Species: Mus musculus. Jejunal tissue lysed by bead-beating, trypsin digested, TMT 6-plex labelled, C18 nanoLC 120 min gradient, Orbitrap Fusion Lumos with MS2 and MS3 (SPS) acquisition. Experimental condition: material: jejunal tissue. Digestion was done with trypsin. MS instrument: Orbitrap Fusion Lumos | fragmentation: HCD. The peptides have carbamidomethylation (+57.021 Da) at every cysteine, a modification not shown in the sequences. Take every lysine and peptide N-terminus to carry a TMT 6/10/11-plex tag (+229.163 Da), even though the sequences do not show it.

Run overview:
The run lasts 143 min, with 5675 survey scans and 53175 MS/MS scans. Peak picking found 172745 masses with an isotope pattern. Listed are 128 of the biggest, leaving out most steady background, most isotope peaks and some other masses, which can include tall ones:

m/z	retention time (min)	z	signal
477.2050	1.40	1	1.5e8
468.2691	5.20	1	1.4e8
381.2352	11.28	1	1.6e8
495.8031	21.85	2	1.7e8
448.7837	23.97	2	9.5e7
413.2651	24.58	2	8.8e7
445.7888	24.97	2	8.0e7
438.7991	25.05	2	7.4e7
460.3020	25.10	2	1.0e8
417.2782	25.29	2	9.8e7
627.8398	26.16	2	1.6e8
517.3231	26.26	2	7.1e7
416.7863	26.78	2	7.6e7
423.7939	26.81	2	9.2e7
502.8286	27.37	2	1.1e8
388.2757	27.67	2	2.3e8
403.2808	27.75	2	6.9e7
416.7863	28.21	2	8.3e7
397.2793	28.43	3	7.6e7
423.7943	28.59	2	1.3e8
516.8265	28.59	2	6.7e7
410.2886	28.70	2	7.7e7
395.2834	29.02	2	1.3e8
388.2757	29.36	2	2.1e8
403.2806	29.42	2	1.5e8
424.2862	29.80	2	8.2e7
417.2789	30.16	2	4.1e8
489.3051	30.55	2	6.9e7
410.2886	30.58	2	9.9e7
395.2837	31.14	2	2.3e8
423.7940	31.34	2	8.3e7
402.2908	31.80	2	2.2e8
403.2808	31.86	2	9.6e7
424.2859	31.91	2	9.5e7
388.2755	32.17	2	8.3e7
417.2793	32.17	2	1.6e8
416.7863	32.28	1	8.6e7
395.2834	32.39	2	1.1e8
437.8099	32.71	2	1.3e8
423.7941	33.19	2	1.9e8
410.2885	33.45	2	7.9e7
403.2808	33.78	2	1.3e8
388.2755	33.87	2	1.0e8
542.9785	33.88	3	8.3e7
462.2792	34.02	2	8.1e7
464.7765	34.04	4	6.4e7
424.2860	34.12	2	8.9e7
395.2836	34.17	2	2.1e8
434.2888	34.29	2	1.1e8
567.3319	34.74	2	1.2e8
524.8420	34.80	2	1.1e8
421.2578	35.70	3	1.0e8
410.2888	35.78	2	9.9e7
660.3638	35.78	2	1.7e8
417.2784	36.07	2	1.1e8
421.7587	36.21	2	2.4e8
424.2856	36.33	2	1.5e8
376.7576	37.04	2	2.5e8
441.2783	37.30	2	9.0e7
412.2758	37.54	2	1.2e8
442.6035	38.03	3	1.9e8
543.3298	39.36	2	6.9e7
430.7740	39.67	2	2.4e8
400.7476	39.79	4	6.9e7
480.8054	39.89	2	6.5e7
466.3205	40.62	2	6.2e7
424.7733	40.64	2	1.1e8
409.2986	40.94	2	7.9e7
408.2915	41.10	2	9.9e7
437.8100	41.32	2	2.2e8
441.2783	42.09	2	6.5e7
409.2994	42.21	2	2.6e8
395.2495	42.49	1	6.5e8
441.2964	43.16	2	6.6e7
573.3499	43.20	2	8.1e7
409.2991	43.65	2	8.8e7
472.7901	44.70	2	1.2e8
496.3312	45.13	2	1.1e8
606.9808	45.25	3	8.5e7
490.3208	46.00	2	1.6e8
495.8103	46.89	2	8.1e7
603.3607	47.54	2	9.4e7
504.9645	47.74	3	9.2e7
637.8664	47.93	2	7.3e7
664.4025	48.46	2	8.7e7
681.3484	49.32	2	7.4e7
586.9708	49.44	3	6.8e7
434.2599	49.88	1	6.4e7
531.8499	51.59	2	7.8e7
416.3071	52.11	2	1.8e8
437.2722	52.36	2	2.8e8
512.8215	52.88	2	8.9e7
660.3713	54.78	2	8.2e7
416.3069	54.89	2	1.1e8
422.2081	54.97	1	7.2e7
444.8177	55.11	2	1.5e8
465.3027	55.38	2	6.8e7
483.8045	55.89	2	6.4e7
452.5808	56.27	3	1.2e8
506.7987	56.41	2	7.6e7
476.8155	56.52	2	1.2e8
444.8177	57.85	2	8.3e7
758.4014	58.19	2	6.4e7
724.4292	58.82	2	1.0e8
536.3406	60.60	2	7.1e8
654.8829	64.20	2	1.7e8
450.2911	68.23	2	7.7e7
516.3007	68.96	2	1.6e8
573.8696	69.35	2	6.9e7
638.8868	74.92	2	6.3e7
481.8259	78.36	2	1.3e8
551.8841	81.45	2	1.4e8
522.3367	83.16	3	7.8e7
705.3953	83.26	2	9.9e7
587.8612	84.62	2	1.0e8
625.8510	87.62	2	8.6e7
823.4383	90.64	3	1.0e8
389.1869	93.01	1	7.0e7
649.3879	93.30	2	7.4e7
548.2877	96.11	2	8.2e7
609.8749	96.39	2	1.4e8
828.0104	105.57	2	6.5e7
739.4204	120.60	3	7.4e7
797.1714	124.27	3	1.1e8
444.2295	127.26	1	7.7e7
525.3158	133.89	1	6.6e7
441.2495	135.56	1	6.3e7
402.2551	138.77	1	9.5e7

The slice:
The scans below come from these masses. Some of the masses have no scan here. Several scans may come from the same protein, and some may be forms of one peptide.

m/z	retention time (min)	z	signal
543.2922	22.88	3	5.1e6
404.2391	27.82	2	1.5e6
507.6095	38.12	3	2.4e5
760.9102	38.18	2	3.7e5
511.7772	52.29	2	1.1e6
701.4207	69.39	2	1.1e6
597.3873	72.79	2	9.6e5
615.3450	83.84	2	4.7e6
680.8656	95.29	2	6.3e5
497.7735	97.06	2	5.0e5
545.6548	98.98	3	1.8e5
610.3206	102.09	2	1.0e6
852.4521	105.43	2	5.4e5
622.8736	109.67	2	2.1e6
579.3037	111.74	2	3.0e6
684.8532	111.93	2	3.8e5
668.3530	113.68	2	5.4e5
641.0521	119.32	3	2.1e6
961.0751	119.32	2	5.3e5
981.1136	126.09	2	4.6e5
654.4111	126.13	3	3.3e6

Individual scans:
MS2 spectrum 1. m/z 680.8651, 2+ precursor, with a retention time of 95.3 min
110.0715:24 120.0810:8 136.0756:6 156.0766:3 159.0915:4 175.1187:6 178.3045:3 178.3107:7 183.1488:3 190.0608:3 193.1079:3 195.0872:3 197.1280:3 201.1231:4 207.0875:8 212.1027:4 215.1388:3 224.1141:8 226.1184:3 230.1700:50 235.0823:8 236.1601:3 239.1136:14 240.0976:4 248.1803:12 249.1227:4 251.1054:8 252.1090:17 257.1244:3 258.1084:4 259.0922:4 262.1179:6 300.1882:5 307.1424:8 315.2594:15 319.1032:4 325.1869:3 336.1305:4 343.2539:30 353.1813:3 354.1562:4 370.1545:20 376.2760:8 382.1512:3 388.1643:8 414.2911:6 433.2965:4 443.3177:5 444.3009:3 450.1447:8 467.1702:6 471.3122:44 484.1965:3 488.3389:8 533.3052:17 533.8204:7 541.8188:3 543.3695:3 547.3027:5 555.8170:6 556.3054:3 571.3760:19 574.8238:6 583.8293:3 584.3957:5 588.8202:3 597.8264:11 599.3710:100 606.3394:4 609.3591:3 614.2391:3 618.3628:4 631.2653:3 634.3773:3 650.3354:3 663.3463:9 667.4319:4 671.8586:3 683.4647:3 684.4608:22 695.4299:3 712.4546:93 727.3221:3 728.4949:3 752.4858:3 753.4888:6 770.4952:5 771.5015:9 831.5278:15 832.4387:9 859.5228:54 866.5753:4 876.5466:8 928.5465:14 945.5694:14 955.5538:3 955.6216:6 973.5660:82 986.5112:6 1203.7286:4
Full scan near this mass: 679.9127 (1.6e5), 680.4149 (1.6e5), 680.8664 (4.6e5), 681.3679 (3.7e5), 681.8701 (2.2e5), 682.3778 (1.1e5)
Explained peaks: 251.1054 y2 +TM; 388.1643 y3 +H; 343.2539 b1 +L; 471.3122 b2 +Q; 599.3710 b3 +Q; 712.4546 b4 +L; 859.5228 b5 +F; 973.5660 b6 +N; 555.8170 b7++ +H; 606.3394 b8++ +T; 370.1545 y3-H2O; 484.1965 y4-H2O; 631.2653 y5-H2O; 695.4299 b4-NH3; 955.5538 b6-H2O; 547.3027 b7-NH3++; 597.8264 b8-NH3++; 315.2594 a1; 443.3177 a2; 571.3760 a3; 684.4608 a4; 831.5278 a5; 945.5694 a6; 671.8586 precursor-H2O++; 224.1141 int NH-CO; 239.1136 int HT; 252.1090 int NH; 257.1244 int QQ; 262.1179 int FN; 110.0715 immonium H; 120.0810 immonium F; 230.1700 tag ion
Likeliest peptide: LQQLFNHTM
How sure: 0.99

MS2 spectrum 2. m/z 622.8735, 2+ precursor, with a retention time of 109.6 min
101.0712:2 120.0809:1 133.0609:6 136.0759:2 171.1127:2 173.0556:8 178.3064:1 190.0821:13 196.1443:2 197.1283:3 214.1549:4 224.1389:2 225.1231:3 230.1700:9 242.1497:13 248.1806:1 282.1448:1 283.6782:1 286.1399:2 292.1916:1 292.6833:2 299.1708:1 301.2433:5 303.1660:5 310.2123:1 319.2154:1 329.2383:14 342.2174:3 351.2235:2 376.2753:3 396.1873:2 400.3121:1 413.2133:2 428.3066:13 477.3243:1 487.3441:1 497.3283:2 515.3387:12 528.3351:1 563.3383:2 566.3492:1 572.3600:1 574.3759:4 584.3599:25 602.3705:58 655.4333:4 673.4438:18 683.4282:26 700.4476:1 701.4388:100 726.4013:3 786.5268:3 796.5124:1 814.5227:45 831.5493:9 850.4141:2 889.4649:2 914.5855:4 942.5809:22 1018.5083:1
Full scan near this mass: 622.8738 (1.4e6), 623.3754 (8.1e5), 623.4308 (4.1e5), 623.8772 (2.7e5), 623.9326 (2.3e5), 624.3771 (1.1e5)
Explained peaks: 133.0609 y1 +N; 190.0821 y2 +G; 303.1660 y3 +L; 329.2383 b1 +V; 428.3066 b2 +V; 515.3387 b3 +S; 602.3705 b4 +S; 701.4388 b5 +V; 814.5227 b6 +L; 942.5809 b7 +Q; 173.0556 y2-NH3; 286.1399 y3-NH3; 413.2133 y4-H2O; 497.3283 b3-H2O; 584.3599 b4-H2O; 683.4282 b5-H2O; 796.5124 b6-H2O; 301.2433 a1; 400.3121 a2; 487.3441 a3; 574.3759 a4; 673.4438 a5; 786.5268 a6; 914.5855 a7; 171.1127 int LG; 214.1549 int LQ-CO; 242.1497 int LQ; 299.1708 int QLG; 101.0712 immonium Q; 230.1700 tag ion
Likeliest peptide: VVSSVLQLGN
How sure: 0.99

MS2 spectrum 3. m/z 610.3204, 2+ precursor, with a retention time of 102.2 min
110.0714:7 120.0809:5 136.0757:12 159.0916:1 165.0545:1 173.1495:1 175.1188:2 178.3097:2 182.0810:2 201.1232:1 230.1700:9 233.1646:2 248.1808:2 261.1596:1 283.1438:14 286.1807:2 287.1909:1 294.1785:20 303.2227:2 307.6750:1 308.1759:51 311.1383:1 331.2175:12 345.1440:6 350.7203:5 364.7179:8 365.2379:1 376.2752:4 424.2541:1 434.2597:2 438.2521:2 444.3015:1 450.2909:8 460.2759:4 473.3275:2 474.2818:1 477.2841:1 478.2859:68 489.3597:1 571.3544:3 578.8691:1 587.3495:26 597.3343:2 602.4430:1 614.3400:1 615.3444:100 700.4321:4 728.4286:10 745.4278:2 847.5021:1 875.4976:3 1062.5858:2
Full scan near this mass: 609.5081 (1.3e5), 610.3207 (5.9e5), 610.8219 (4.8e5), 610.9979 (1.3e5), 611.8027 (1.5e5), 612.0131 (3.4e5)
Explained peaks: 182.0810 y1 +Y; 345.1440 y2 +Y; 331.2175 b1 +T; 478.2859 b2 +F; 615.3444 b3 +H; 728.4286 b4 +I; 364.7179 b4++; 875.4976 b5 +F; 438.2521 b5++; 460.2759 b2-H2O; 597.3343 b3-H2O; 303.2227 a1; 450.2909 a2; 587.3495 a3; 700.4321 a4; 847.5021 a5; 233.1646 int IF-CO; 261.1596 int IF; 283.1438 int FY-CO; 311.1383 int FY; 110.0714 immonium H; 120.0809 immonium F; 136.0757 immonium Y; 230.1700 tag ion
Likeliest peptide: TFHIFYY
How sure: 0.98

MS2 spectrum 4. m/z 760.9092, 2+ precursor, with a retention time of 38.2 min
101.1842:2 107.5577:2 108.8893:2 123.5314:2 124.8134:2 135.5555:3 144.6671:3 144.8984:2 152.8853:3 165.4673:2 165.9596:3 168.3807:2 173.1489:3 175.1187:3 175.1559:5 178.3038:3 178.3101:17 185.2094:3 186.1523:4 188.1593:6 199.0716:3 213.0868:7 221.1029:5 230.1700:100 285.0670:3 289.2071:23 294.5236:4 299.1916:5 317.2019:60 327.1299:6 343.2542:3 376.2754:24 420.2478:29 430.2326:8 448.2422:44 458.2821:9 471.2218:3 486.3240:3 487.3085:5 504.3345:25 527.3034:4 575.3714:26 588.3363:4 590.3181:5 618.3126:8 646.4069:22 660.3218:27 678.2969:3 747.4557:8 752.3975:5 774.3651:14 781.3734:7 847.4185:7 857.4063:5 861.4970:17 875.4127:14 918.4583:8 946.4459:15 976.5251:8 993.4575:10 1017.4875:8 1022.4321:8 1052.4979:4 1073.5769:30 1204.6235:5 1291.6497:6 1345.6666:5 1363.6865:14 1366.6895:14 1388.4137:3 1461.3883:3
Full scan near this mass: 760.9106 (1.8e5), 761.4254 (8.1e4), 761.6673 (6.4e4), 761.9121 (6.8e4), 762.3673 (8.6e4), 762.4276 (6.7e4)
Explained peaks: 376.2754 y1 +K; 504.3345 y2 +Q; 575.3714 y3 +A; 646.4069 y4 +A; 747.4557 y5 +T; 861.4970 y6 +N; 976.5251 y7 +D; 1073.5769 y8 +P; 1204.6235 y9 +M; 317.2019 b1 +S; 448.2422 b2 +M; 660.3218 b4 +PD; 774.3651 b5 +N; 875.4127 b6 +T; 946.4459 b7 +A; 1017.4875 b8 +A; 486.3240 y2-H2O; 487.3085 y2-NH3; 430.2326 b2-H2O; 857.4063 b6-H2O; 289.2071 a1; 420.2478 a2; 847.4185 a6; 918.4583 a7; 752.3975 precursor-NH3++; 213.0868 int PD; 327.1299 int PDN; 230.1700 tag ion
Likeliest peptide: SMPDNTAAQK
How sure: 0.99

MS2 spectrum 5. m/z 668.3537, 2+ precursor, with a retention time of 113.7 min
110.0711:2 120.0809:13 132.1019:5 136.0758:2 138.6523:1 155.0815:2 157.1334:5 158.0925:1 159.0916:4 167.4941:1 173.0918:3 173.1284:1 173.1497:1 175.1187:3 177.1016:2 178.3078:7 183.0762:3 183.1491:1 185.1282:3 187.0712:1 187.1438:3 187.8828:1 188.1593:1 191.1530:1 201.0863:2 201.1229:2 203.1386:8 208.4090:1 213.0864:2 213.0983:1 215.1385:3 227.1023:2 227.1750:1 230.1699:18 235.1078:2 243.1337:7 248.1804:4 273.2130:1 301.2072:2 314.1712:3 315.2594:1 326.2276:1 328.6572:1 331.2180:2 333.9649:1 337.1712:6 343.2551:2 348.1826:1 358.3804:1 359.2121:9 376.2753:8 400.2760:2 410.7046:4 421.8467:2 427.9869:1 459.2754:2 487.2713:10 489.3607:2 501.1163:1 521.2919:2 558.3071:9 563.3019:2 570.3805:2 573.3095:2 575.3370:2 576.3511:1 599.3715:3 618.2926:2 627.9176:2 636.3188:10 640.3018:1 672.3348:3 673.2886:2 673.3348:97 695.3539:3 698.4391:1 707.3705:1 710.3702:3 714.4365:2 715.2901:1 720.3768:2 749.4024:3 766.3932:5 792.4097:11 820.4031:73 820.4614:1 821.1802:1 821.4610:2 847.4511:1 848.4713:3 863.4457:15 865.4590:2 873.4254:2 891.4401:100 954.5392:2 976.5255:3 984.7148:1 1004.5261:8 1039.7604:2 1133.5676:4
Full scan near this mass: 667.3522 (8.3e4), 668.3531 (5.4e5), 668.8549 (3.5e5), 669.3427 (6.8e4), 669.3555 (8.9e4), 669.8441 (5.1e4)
Explained peaks: 132.1019 y1 +L; 203.1386 y2 +A; 359.2121 b1 +E; 487.2713 b2 +Q; 558.3071 b3 +A; 673.3348 b4 +D; 820.4031 b5 +F; 891.4401 b6 +A; 1004.5261 b7 +I; 1133.5676 b8 +E; 185.1282 y2-H2O; 314.1712 y3-H2O; 873.4254 b6-H2O; 331.2180 a1; 459.2754 a2; 792.4097 a5; 863.4457 a6; 976.5255 a7; 173.0918 int EA-CO; 183.0762 int EA-H2O; 187.0712 int AD; 201.0863 int EA; 215.1385 int IE-CO; 243.1337 int IE; 120.0809 immonium F; 230.1699 tag ion
Likeliest peptide: EQADFAIEAL
How sure: 0.50
Runners-up: EQADFALEAL [0.50]
The sequence fits with Ile and with Leu.

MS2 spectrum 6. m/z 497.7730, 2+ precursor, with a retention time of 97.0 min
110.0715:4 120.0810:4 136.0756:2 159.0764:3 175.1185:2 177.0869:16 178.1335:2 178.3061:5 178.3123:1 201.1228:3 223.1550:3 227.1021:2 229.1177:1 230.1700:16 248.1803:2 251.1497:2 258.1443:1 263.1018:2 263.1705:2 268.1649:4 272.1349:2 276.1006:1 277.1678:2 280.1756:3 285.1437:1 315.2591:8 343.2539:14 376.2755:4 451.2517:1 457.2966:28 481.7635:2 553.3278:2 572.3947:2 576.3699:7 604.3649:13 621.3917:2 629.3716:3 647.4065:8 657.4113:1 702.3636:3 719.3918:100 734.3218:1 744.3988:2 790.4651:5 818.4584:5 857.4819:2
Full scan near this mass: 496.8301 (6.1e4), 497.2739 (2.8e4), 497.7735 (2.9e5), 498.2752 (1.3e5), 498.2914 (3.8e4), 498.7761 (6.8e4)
Explained peaks: 177.0869 y2 +TG; 343.2539 b1 +I; 457.2966 b2 +N; 604.3649 b3 +F; 719.3918 b4 +D; 818.4584 b5 +V; 159.0764 y2-H2O; 258.1443 y3-H2O; 702.3636 b4-NH3; 315.2591 a1; 576.3699 a3; 790.4651 a5; 201.1228 int VT; 263.1018 int FD; 120.0810 immonium F; 230.1700 tag ion
Likeliest peptide: INFDVTG
How sure: 0.95

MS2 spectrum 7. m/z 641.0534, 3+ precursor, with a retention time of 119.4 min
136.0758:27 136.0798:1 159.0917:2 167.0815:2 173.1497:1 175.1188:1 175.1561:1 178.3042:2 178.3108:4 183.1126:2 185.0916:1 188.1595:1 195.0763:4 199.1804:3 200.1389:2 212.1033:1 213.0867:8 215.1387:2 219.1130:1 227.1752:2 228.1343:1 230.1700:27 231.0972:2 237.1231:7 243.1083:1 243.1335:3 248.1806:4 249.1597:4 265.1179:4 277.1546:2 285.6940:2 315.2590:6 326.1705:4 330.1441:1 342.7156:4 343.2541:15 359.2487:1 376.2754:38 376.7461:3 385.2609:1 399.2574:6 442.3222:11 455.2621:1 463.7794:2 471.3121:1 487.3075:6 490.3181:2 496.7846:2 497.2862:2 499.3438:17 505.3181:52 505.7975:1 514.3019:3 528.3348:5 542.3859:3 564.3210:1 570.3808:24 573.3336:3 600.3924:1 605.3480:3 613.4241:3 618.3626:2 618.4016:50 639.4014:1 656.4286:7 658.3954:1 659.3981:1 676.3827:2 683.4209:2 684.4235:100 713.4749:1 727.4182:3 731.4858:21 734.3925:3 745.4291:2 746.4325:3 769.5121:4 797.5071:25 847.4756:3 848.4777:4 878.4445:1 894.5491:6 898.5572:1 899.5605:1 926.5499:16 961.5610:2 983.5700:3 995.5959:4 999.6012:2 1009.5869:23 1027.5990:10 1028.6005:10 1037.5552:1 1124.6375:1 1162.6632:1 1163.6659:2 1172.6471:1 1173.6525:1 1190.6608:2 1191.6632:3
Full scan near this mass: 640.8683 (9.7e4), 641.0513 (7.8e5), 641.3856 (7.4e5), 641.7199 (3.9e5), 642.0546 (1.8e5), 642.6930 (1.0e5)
Explained peaks: 376.2754 y1 +K; 505.3181 y2 +E; 618.4016 y3 +L; 731.4858 y4 +L; 894.5491 y5 +Y; 995.5959 y6 +T; 1124.6375 y7 +E; 676.3827 y9++ +NI; 343.2541 b1 +I; 442.3222 b2 +V; 499.3438 b3 +G; 570.3808 b4 +A; 684.4235 b5 +N; 797.5071 b6 +I; 926.5499 b7 +E; 1027.5990 b8 +T; 1190.6608 b9 +Y; 359.2487 y1-NH3; 487.3075 y2-H2O; 600.3924 y3-H2O; 713.4749 y4-H2O; 1009.5869 b8-H2O; 1172.6471 b9-H2O; 315.2590 a1; 542.3859 a4; 656.4286 a5; 769.5121 a6; 898.5572 a7; 999.6012 a8; 1162.6632 a9; 199.1804 int LL-CO; 200.1389 int NI-CO; 213.0867 int ET-H2O; 215.1387 int IE-CO; 227.1752 int LL; 228.1343 int NI; 231.0972 int ET; 237.1231 int TY-CO; 243.1083 int GAN; 243.1335 int IE; 249.1597 int YL-CO; 265.1179 int TY; 277.1546 int YL; 136.0758 immonium Y; 230.1700 tag ion; 899.5605 a7 isotope; 1028.6005 b8 isotope; 1173.6525 b9-H2O isotope
Likeliest peptide: IVGANIETYLLEK
How sure: 0.99

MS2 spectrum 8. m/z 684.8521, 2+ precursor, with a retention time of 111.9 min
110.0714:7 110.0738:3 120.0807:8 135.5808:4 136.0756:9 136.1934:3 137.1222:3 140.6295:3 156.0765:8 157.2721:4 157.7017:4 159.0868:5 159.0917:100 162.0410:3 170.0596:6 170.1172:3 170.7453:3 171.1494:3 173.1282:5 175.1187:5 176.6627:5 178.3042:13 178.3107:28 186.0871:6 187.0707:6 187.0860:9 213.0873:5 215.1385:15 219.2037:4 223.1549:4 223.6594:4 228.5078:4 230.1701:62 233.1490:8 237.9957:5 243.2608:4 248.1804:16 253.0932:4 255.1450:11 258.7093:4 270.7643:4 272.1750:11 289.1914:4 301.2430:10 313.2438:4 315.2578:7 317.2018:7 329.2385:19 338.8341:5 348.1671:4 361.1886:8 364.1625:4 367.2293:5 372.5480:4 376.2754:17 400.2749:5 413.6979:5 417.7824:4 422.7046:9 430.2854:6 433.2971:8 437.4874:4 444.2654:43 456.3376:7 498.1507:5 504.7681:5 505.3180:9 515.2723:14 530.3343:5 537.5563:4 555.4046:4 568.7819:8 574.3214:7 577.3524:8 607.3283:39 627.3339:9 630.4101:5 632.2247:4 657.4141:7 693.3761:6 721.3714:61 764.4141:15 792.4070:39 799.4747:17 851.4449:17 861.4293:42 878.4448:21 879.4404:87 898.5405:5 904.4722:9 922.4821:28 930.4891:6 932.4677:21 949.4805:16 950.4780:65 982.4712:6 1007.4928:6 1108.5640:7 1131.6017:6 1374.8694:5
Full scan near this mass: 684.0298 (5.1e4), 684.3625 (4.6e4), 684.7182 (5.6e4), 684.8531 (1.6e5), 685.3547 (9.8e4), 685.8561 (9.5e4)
Explained peaks: 233.1490 y2 +LT; 329.2385 b1 +V; 444.2654 b2 +D; 607.3283 b3 +Y; 721.3714 b4 +N; 792.4070 b5 +A; 879.4404 b6 +S; 950.4780 b7 +A; 215.1385 y2-H2O; 861.4293 b6-H2O; 932.4677 b7-H2O; 301.2430 a1; 693.3761 a4; 764.4141 a5; 851.4449 a6; 922.4821 a7; 186.0871 int NA; 136.0756 immonium Y; 159.0917 immonium W; 230.1701 tag ion
Likeliest peptide: VDYNASAWLT
How sure: 0.99

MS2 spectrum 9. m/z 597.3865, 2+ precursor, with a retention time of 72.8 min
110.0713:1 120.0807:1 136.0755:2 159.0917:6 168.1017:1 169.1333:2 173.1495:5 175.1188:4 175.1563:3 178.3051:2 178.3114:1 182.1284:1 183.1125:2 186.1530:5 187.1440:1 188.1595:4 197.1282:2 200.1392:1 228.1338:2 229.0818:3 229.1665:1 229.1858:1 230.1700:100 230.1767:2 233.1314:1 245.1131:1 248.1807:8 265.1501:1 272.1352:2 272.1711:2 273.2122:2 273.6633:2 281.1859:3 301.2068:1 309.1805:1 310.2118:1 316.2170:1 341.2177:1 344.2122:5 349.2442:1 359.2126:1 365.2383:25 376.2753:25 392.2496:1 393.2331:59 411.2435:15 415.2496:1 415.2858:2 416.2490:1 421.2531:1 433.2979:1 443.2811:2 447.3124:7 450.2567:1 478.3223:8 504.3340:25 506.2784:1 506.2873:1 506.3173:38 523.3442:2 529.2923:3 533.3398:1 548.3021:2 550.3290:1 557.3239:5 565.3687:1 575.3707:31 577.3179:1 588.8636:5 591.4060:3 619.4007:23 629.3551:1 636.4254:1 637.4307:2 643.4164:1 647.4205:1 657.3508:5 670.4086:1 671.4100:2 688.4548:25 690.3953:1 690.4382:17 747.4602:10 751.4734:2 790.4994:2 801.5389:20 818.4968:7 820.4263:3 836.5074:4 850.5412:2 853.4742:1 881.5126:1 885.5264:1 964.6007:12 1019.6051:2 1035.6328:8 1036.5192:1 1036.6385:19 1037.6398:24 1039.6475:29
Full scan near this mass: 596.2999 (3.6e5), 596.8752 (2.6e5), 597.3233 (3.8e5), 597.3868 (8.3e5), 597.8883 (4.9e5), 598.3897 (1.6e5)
Explained peaks: 376.2753 y1 +K; 447.3124 y2 +A; 504.3340 y3 +G; 575.3707 y4 +A; 688.4548 y5 +L; 801.5389 y6 +L; 393.2331 b1 +Y; 506.3173 b2 +L; 619.4007 b3 +L; 690.4382 b4 +A; 747.4602 b5 +G; 818.4968 b6 +A; 365.2383 a1; 478.3223 a2; 591.4060 a3; 790.4994 a6; 136.0755 immonium Y; 230.1700 tag ion
Likeliest peptide: YLLAGAK
How sure: 0.99

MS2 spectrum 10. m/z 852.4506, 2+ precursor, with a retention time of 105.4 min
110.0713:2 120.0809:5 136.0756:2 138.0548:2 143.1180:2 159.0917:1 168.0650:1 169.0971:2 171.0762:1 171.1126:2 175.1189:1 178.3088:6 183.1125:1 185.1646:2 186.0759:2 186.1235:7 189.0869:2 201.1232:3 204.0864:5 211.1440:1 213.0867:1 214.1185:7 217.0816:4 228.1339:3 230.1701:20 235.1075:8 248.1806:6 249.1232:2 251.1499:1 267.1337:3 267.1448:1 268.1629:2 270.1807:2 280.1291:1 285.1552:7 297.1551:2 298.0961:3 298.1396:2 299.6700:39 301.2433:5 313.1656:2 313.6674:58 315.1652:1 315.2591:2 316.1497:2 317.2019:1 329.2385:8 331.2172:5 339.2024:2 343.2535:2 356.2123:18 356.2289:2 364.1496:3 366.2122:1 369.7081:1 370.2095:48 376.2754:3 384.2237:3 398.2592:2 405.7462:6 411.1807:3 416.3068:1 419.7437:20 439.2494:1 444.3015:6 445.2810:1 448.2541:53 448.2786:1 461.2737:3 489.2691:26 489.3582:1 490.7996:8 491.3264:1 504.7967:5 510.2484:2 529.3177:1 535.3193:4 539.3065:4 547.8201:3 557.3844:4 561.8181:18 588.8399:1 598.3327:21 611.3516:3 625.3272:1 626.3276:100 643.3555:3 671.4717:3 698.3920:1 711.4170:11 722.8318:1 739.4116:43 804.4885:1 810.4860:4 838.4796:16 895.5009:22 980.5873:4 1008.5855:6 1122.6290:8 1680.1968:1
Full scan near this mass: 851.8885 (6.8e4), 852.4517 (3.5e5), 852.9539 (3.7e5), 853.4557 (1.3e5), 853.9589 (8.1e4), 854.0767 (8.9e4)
Explained peaks: 267.1337 y2 +FT; 329.2385 b1 +V; 489.2691 b2 +C; 626.3276 b3 +H; 739.4116 b4 +L; 838.4796 b5 +V; 895.5009 b6 +G; 448.2541 b6++; 1008.5855 b7 +I; 504.7967 b7++; 1122.6290 b8 +N; 561.8181 b8++; 611.3516 b9++ +V; 249.1232 y2-H2O; 364.1496 y3-H2O; 439.2494 b6-H2O++; 301.2433 a1; 461.2737 a2; 598.3327 a3; 711.4170 a4; 810.4860 a5; 980.5873 a7; 143.1180 int GI-CO; 171.1126 int GI; 183.1125 int VT-H2O; 186.1235 int NV-CO; 189.0869 int TD-CO; 201.1232 int VT; 214.1185 int NV; 217.0816 int TD; 228.1339 int IN; 251.1499 int HL; 270.1807 int LVG; 285.1552 int GIN; 297.1551 int NVT-H2O; 298.0961 int CH; 298.1396 int VTD-H2O; 315.1652 int NVT; 316.1497 int VTD; 384.2237 int VGIN; 411.1807 int CHL; 510.2484 int CHLV; 110.0713 immonium H; 120.0809 immonium F; 230.1701 tag ion
Likeliest peptide: VCHLVGINVTDFT
How sure: 0.99

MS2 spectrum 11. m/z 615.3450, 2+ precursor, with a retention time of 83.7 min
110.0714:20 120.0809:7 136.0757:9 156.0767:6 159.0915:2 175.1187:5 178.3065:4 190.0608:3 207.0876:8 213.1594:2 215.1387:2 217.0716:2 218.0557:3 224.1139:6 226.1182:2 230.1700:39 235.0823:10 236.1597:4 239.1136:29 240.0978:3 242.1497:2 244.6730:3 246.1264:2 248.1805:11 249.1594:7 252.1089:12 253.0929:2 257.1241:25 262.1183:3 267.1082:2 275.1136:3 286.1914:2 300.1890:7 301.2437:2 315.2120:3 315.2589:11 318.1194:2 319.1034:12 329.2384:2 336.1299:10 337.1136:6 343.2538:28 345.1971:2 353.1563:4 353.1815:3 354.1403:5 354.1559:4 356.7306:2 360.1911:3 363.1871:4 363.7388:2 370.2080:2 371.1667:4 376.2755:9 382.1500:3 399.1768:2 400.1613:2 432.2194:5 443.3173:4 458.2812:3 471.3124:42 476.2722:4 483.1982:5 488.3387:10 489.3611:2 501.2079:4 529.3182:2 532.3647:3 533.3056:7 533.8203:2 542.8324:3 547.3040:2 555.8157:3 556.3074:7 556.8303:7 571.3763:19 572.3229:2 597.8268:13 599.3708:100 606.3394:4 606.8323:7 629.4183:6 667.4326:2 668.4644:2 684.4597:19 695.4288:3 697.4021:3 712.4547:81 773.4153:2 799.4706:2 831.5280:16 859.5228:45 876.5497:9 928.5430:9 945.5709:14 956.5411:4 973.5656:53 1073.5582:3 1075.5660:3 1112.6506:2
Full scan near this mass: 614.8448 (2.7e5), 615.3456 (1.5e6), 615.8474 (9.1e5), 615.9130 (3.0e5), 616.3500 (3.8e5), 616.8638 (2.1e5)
Compared with scan 1, this peptide measures about 131.04 Da lighter. The peaks in common include scan 1's b1, b2, b3, b4, b5, b6 and b7++. Moved by the same mass: that scan's y3 to 257.1241 (y2 here).
Explained peaks: 257.1241 y2 +HT; 371.1667 y3 +N; 343.2538 b1 +L; 471.3124 b2 +Q; 599.3708 b3 +Q; 712.4547 b4 +L; 859.5228 b5 +F; 973.5656 b6 +N; 555.8157 b7++ +H; 239.1136 y2-H2O; 353.1563 y3-H2O; 354.1403 y3-NH3; 501.2079 y4-NH3; 695.4288 b4-NH3; 956.5411 b6-NH3; 547.3040 b7-NH3++; 315.2589 a1; 443.3173 a2; 571.3763 a3; 684.4597 a4; 831.5280 a5; 945.5709 a6; 606.3394 precursor-H2O++; 606.8323 precursor-NH3++; 224.1139 int NH-CO; 242.1497 int QL; 252.1089 int NH; 262.1183 int FN; 370.2080 int QQL; 399.1768 int FNH; 110.0714 immonium H; 120.0809 immonium F; 230.1700 tag ion
Likeliest peptide: LQQLFNHT
How sure: 0.99

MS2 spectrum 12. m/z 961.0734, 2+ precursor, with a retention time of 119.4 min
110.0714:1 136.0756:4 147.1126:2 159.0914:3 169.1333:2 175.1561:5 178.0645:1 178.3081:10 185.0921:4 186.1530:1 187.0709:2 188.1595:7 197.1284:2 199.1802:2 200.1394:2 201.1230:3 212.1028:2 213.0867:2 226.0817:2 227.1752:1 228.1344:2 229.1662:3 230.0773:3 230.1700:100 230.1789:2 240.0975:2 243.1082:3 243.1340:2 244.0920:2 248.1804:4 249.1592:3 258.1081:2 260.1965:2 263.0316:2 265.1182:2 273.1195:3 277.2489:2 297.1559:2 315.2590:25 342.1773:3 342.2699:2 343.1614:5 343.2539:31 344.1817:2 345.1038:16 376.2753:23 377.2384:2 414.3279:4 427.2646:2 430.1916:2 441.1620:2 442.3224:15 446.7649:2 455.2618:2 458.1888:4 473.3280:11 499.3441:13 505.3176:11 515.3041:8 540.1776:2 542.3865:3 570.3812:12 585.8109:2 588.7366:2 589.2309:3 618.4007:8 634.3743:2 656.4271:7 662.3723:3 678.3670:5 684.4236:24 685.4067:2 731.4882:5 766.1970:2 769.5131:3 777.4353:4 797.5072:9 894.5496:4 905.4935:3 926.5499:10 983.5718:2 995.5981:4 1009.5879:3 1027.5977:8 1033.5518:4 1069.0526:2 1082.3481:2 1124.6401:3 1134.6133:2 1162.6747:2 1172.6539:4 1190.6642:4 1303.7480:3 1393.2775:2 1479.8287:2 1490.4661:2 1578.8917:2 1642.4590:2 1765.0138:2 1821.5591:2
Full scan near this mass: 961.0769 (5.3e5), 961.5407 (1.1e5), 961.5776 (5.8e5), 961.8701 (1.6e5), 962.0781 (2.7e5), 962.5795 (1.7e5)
Same neutral mass as scan 7, in a different charge state and at about the same time. Shared peaks include that scan's b9, y1, y2, y3, y4, y5, y6 and y7.
Explained peaks: 376.2753 y1 +K; 505.3176 y2 +E; 618.4007 y3 +L; 731.4882 y4 +L; 894.5496 y5 +Y; 995.5981 y6 +T; 1124.6401 y7 +E; 1479.8287 y11; 1578.8917 y12 +V; 343.2539 b1 +I; 442.3224 b2 +V; 499.3441 b3 +G; 570.3812 b4 +A; 684.4236 b5 +N; 797.5072 b6 +I; 926.5499 b7 +E; 1027.5977 b8 +T; 1190.6642 b9 +Y; 1303.7480 b10 +L; 1009.5879 b8-H2O; 1172.6539 b9-H2O; 315.2590 a1; 414.3279 a2; 542.3865 a4; 656.4271 a5; 769.5131 a6; 199.1802 int LL-CO; 200.1394 int NI-CO; 227.1752 int LL; 228.1344 int NI; 243.1082 int GAN; 243.1340 int IE; 265.1182 int TY; 342.1773 int VGAN; 344.1817 int IET; 136.0756 immonium Y; 230.1700 tag ion
Likeliest peptide: IVGANIETYLLEK
How sure: 0.99

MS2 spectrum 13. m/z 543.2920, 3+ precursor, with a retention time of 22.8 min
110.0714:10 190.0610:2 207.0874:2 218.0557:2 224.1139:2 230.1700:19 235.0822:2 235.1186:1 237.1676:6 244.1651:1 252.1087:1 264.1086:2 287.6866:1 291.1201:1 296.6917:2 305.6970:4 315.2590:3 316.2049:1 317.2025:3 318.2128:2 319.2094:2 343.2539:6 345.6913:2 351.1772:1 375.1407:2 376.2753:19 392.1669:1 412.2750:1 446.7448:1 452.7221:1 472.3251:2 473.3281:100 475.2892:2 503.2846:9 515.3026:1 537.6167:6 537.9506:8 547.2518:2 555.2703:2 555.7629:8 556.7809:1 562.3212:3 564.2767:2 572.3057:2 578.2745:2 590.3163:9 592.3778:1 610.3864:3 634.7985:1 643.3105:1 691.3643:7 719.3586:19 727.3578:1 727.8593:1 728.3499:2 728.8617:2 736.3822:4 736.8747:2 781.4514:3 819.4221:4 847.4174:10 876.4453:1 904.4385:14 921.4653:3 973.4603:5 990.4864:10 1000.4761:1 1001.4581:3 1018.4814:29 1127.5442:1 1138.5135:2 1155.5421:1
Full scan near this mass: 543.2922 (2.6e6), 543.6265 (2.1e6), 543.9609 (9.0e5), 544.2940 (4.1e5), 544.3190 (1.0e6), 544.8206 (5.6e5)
Explained peaks: 376.2753 y1 +K; 473.3281 y2 +P; 237.1676 y2++; 610.3864 y3 +H; 305.6970 y3++; 781.4514 y5 +GN; 643.3105 y9++; 343.2539 b1 +L; 503.2846 b2 +C; 590.3163 b3 +S; 719.3586 b4 +E; 847.4174 b5 +Q; 904.4385 b6 +G; 1018.4814 b7 +N; 1155.5421 b8 +H; 578.2745 b8++; 592.3778 y3-H2O; 446.7448 y6-NH3++; 634.7985 y9-NH3++; 572.3057 b3-H2O; 1000.4761 b7-H2O; 1001.4581 b7-NH3; 1138.5135 b8-NH3; 315.2590 a1; 475.2892 a2; 562.3212 a3; 691.3643 a4; 819.4221 a5; 876.4453 a6; 990.4864 a7; 1127.5442 a8; 537.6167 precursor-NH3+++; 224.1139 int NH-CO; 235.1186 int HP; 252.1087 int NH; 110.0714 immonium H; 230.1700 tag ion; 537.9506 precursor-NH3+++ isotope
Likeliest peptide: LCSEQGNHPK
How sure: 0.99

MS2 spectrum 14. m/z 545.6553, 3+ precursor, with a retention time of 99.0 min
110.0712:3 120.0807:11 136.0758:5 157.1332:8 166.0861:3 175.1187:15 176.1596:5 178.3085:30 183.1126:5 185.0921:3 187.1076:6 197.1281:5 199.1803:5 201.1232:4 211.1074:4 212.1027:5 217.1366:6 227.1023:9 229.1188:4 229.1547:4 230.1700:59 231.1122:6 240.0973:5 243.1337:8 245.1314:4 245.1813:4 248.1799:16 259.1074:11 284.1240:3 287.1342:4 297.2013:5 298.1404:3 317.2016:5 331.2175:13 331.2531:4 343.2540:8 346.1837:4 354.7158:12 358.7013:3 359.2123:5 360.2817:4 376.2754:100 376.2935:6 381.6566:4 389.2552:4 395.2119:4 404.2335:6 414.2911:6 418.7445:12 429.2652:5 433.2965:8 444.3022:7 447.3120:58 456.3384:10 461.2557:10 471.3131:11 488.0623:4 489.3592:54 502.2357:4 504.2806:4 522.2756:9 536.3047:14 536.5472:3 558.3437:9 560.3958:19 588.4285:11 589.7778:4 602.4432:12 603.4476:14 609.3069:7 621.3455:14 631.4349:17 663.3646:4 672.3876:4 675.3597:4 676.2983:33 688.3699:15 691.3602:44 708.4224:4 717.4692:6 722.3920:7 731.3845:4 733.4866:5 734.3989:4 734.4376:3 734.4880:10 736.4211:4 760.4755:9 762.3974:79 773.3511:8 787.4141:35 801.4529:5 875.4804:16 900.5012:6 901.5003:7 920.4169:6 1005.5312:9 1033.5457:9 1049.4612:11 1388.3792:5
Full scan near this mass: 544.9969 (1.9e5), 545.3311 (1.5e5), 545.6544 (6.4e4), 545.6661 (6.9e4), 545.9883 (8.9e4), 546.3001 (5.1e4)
Explained peaks: 376.2754 y1 +K; 447.3120 y2 +A; 560.3958 y3 +L; 631.4349 y4 +A; 760.4755 y5 +E; 429.2652 b2 +QA; 691.3602 b4 +DF; 762.3974 b5 +A; 875.4804 b6 +I; 663.3646 a4; 734.3989 a5; 120.0807 immonium F; 230.1700 tag ion
Likeliest peptide: QADFAIEALAK
How sure: 0.50
Runners-up: QADFALEALAK [0.50]
The sequence fits with Ile and with Leu.

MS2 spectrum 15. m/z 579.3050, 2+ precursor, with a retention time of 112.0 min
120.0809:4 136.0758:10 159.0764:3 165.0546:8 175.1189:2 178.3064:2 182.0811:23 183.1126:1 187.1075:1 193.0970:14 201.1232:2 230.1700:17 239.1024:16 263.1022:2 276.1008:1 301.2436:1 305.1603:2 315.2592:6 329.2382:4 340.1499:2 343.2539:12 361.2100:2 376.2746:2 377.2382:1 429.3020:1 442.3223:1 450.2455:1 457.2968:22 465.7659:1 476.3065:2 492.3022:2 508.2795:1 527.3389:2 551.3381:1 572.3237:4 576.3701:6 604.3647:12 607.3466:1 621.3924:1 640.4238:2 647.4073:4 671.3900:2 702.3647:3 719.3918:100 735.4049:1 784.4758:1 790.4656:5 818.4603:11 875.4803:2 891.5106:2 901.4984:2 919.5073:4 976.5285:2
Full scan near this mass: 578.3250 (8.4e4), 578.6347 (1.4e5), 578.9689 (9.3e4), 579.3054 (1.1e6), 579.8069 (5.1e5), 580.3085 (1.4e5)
Relative to scan 6, this peptide measures about 163.06 Da heavier. Recurring here: scan 6's b1, b2, b3, b4 and b5. Moved by the same mass: that scan's y2 to 340.1499 (y3 here).
Explained peaks: 182.0811 y1 +Y; 239.1024 y2 +G; 340.1499 y3 +T; 343.2539 b1 +I; 457.2968 b2 +N; 604.3647 b3 +F; 719.3918 b4 +D; 818.4603 b5 +V; 919.5073 b6 +T; 976.5285 b7 +G; 702.3647 b4-NH3; 901.4984 b6-H2O; 315.2592 a1; 429.3020 a2; 576.3701 a3; 790.4656 a5; 891.5106 a6; 159.0764 int TG; 183.1126 int VT-H2O; 201.1232 int VT; 263.1022 int FD; 120.0809 immonium F; 136.0758 immonium Y; 230.1700 tag ion
Likeliest peptide: INFDVTGY
How sure: 0.99

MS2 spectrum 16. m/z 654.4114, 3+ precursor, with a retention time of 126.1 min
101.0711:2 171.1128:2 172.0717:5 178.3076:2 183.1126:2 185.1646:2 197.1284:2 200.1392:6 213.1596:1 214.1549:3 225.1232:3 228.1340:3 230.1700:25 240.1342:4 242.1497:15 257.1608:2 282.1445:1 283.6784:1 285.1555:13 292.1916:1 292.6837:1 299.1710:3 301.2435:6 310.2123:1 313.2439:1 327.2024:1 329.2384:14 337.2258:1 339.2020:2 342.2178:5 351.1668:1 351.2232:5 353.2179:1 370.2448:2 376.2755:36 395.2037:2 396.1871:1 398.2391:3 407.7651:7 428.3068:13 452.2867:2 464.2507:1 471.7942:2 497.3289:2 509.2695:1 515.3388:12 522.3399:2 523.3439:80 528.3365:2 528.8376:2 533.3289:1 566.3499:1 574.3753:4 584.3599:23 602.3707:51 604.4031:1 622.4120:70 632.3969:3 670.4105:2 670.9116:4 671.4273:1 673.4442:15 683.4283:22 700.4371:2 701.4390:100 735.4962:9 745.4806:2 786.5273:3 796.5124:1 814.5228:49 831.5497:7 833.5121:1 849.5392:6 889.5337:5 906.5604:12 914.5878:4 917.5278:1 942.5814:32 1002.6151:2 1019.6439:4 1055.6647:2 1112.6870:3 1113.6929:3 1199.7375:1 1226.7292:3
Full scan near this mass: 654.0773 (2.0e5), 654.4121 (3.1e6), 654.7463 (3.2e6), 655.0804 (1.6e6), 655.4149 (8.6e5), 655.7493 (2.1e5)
Compared with scan 2, this peptide measures about 716.48 Da heavier. The peaks in common include that scan's b1, b2, b3, b4, b5, b6 and b7. Shifted by that mass: scan 2's y1 to 849.5392 (y5 here), y2 to 906.5604 (y6 here), y3 to 1019.6439 (y7 here).
Explained peaks: 376.2755 y1 +K; 523.3439 y2 +F; 622.4120 y3 +V; 735.4962 y4 +I; 849.5392 y5 +N; 906.5604 y6 +G; 1019.6439 y7 +L; 329.2384 b1 +V; 428.3068 b2 +V; 515.3388 b3 +S; 602.3707 b4 +S; 701.4390 b5 +V; 814.5228 b6 +L; 942.5814 b7 +Q; 1055.6647 b8 +L; 1112.6870 b9 +G; 1226.7292 b10 +N; 604.4031 y3-H2O; 889.5337 y6-NH3; 1002.6151 y7-NH3; 497.3289 b3-H2O; 584.3599 b4-H2O; 683.4283 b5-H2O; 796.5124 b6-H2O; 301.2435 a1; 574.3753 a4; 673.4442 a5; 786.5273 a6; 914.5878 a7; 171.1128 int LG; 172.0717 int GN; 185.1646 int VL-CO; 200.1392 int NI-CO; 213.1596 int VL; 214.1549 int LQ-CO; 228.1340 int NI; 242.1497 int LQ; 285.1555 int LGN; 299.1710 int QLG; 327.2024 int NIV; 398.2391 int LGNI; 101.0711 immonium Q; 230.1700 tag ion; 1113.6929 b9 isotope
Likeliest peptide: VVSSVLQLGNIVFK
How sure: 0.99

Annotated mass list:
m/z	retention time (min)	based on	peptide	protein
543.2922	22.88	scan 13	LCSEQGNHPK	Myh11
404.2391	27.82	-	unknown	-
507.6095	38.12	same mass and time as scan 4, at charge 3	SMPDNTAAQK	Myh11 (or a close relative)
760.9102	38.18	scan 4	SMPDNTAAQK	Myh11 (or a close relative)
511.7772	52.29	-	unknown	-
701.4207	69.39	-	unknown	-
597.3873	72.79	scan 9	YLLAGAK	Myh11
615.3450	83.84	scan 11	LQQLFNHT	Myh11 (or a close relative)
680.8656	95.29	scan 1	LQQLFNHTM	Myh11 (or a close relative)
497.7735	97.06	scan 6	INFDVTG	Myh11 (or a close relative)
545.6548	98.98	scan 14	QADFAIEALAK (I or L uncertain)	Myh11 (or a close relative)
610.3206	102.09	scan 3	TFHIFYY	Myh11 (or a close relative)
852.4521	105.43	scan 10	VCHLVGINVTDFT	Myh11
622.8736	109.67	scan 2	VVSSVLQLGN	Myh11
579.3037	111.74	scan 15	INFDVTGY	Myh11 (or a close relative)
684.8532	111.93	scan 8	VDYNASAWLT	Myh11
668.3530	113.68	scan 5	EQADFAIEAL (I or L uncertain)	Myh11 (or a close relative)
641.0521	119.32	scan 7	IVGANIETYLLEK	Myh11 (or a close relative)
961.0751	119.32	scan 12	IVGANIETYLLEK	Myh11 (or a close relative)
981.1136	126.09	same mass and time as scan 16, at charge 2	VVSSVLQLGNIVFK	Myh11
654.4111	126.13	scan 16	VVSSVLQLGNIVFK	Myh11

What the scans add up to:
- Scans 1, 2, 3, 4, 5, 6, 7, 8, 9, 10, 11, 12, 13, 14, 15 and 16: 15 peptides of Myosin-11 (Myh11, O08638). These scans cover residues 248-268, 280-292, 349-362, 371-393, 415-426, 483-491, 553-562 and 584-593 of its 1972 residues. 9 of the peptides could also come from a close relative.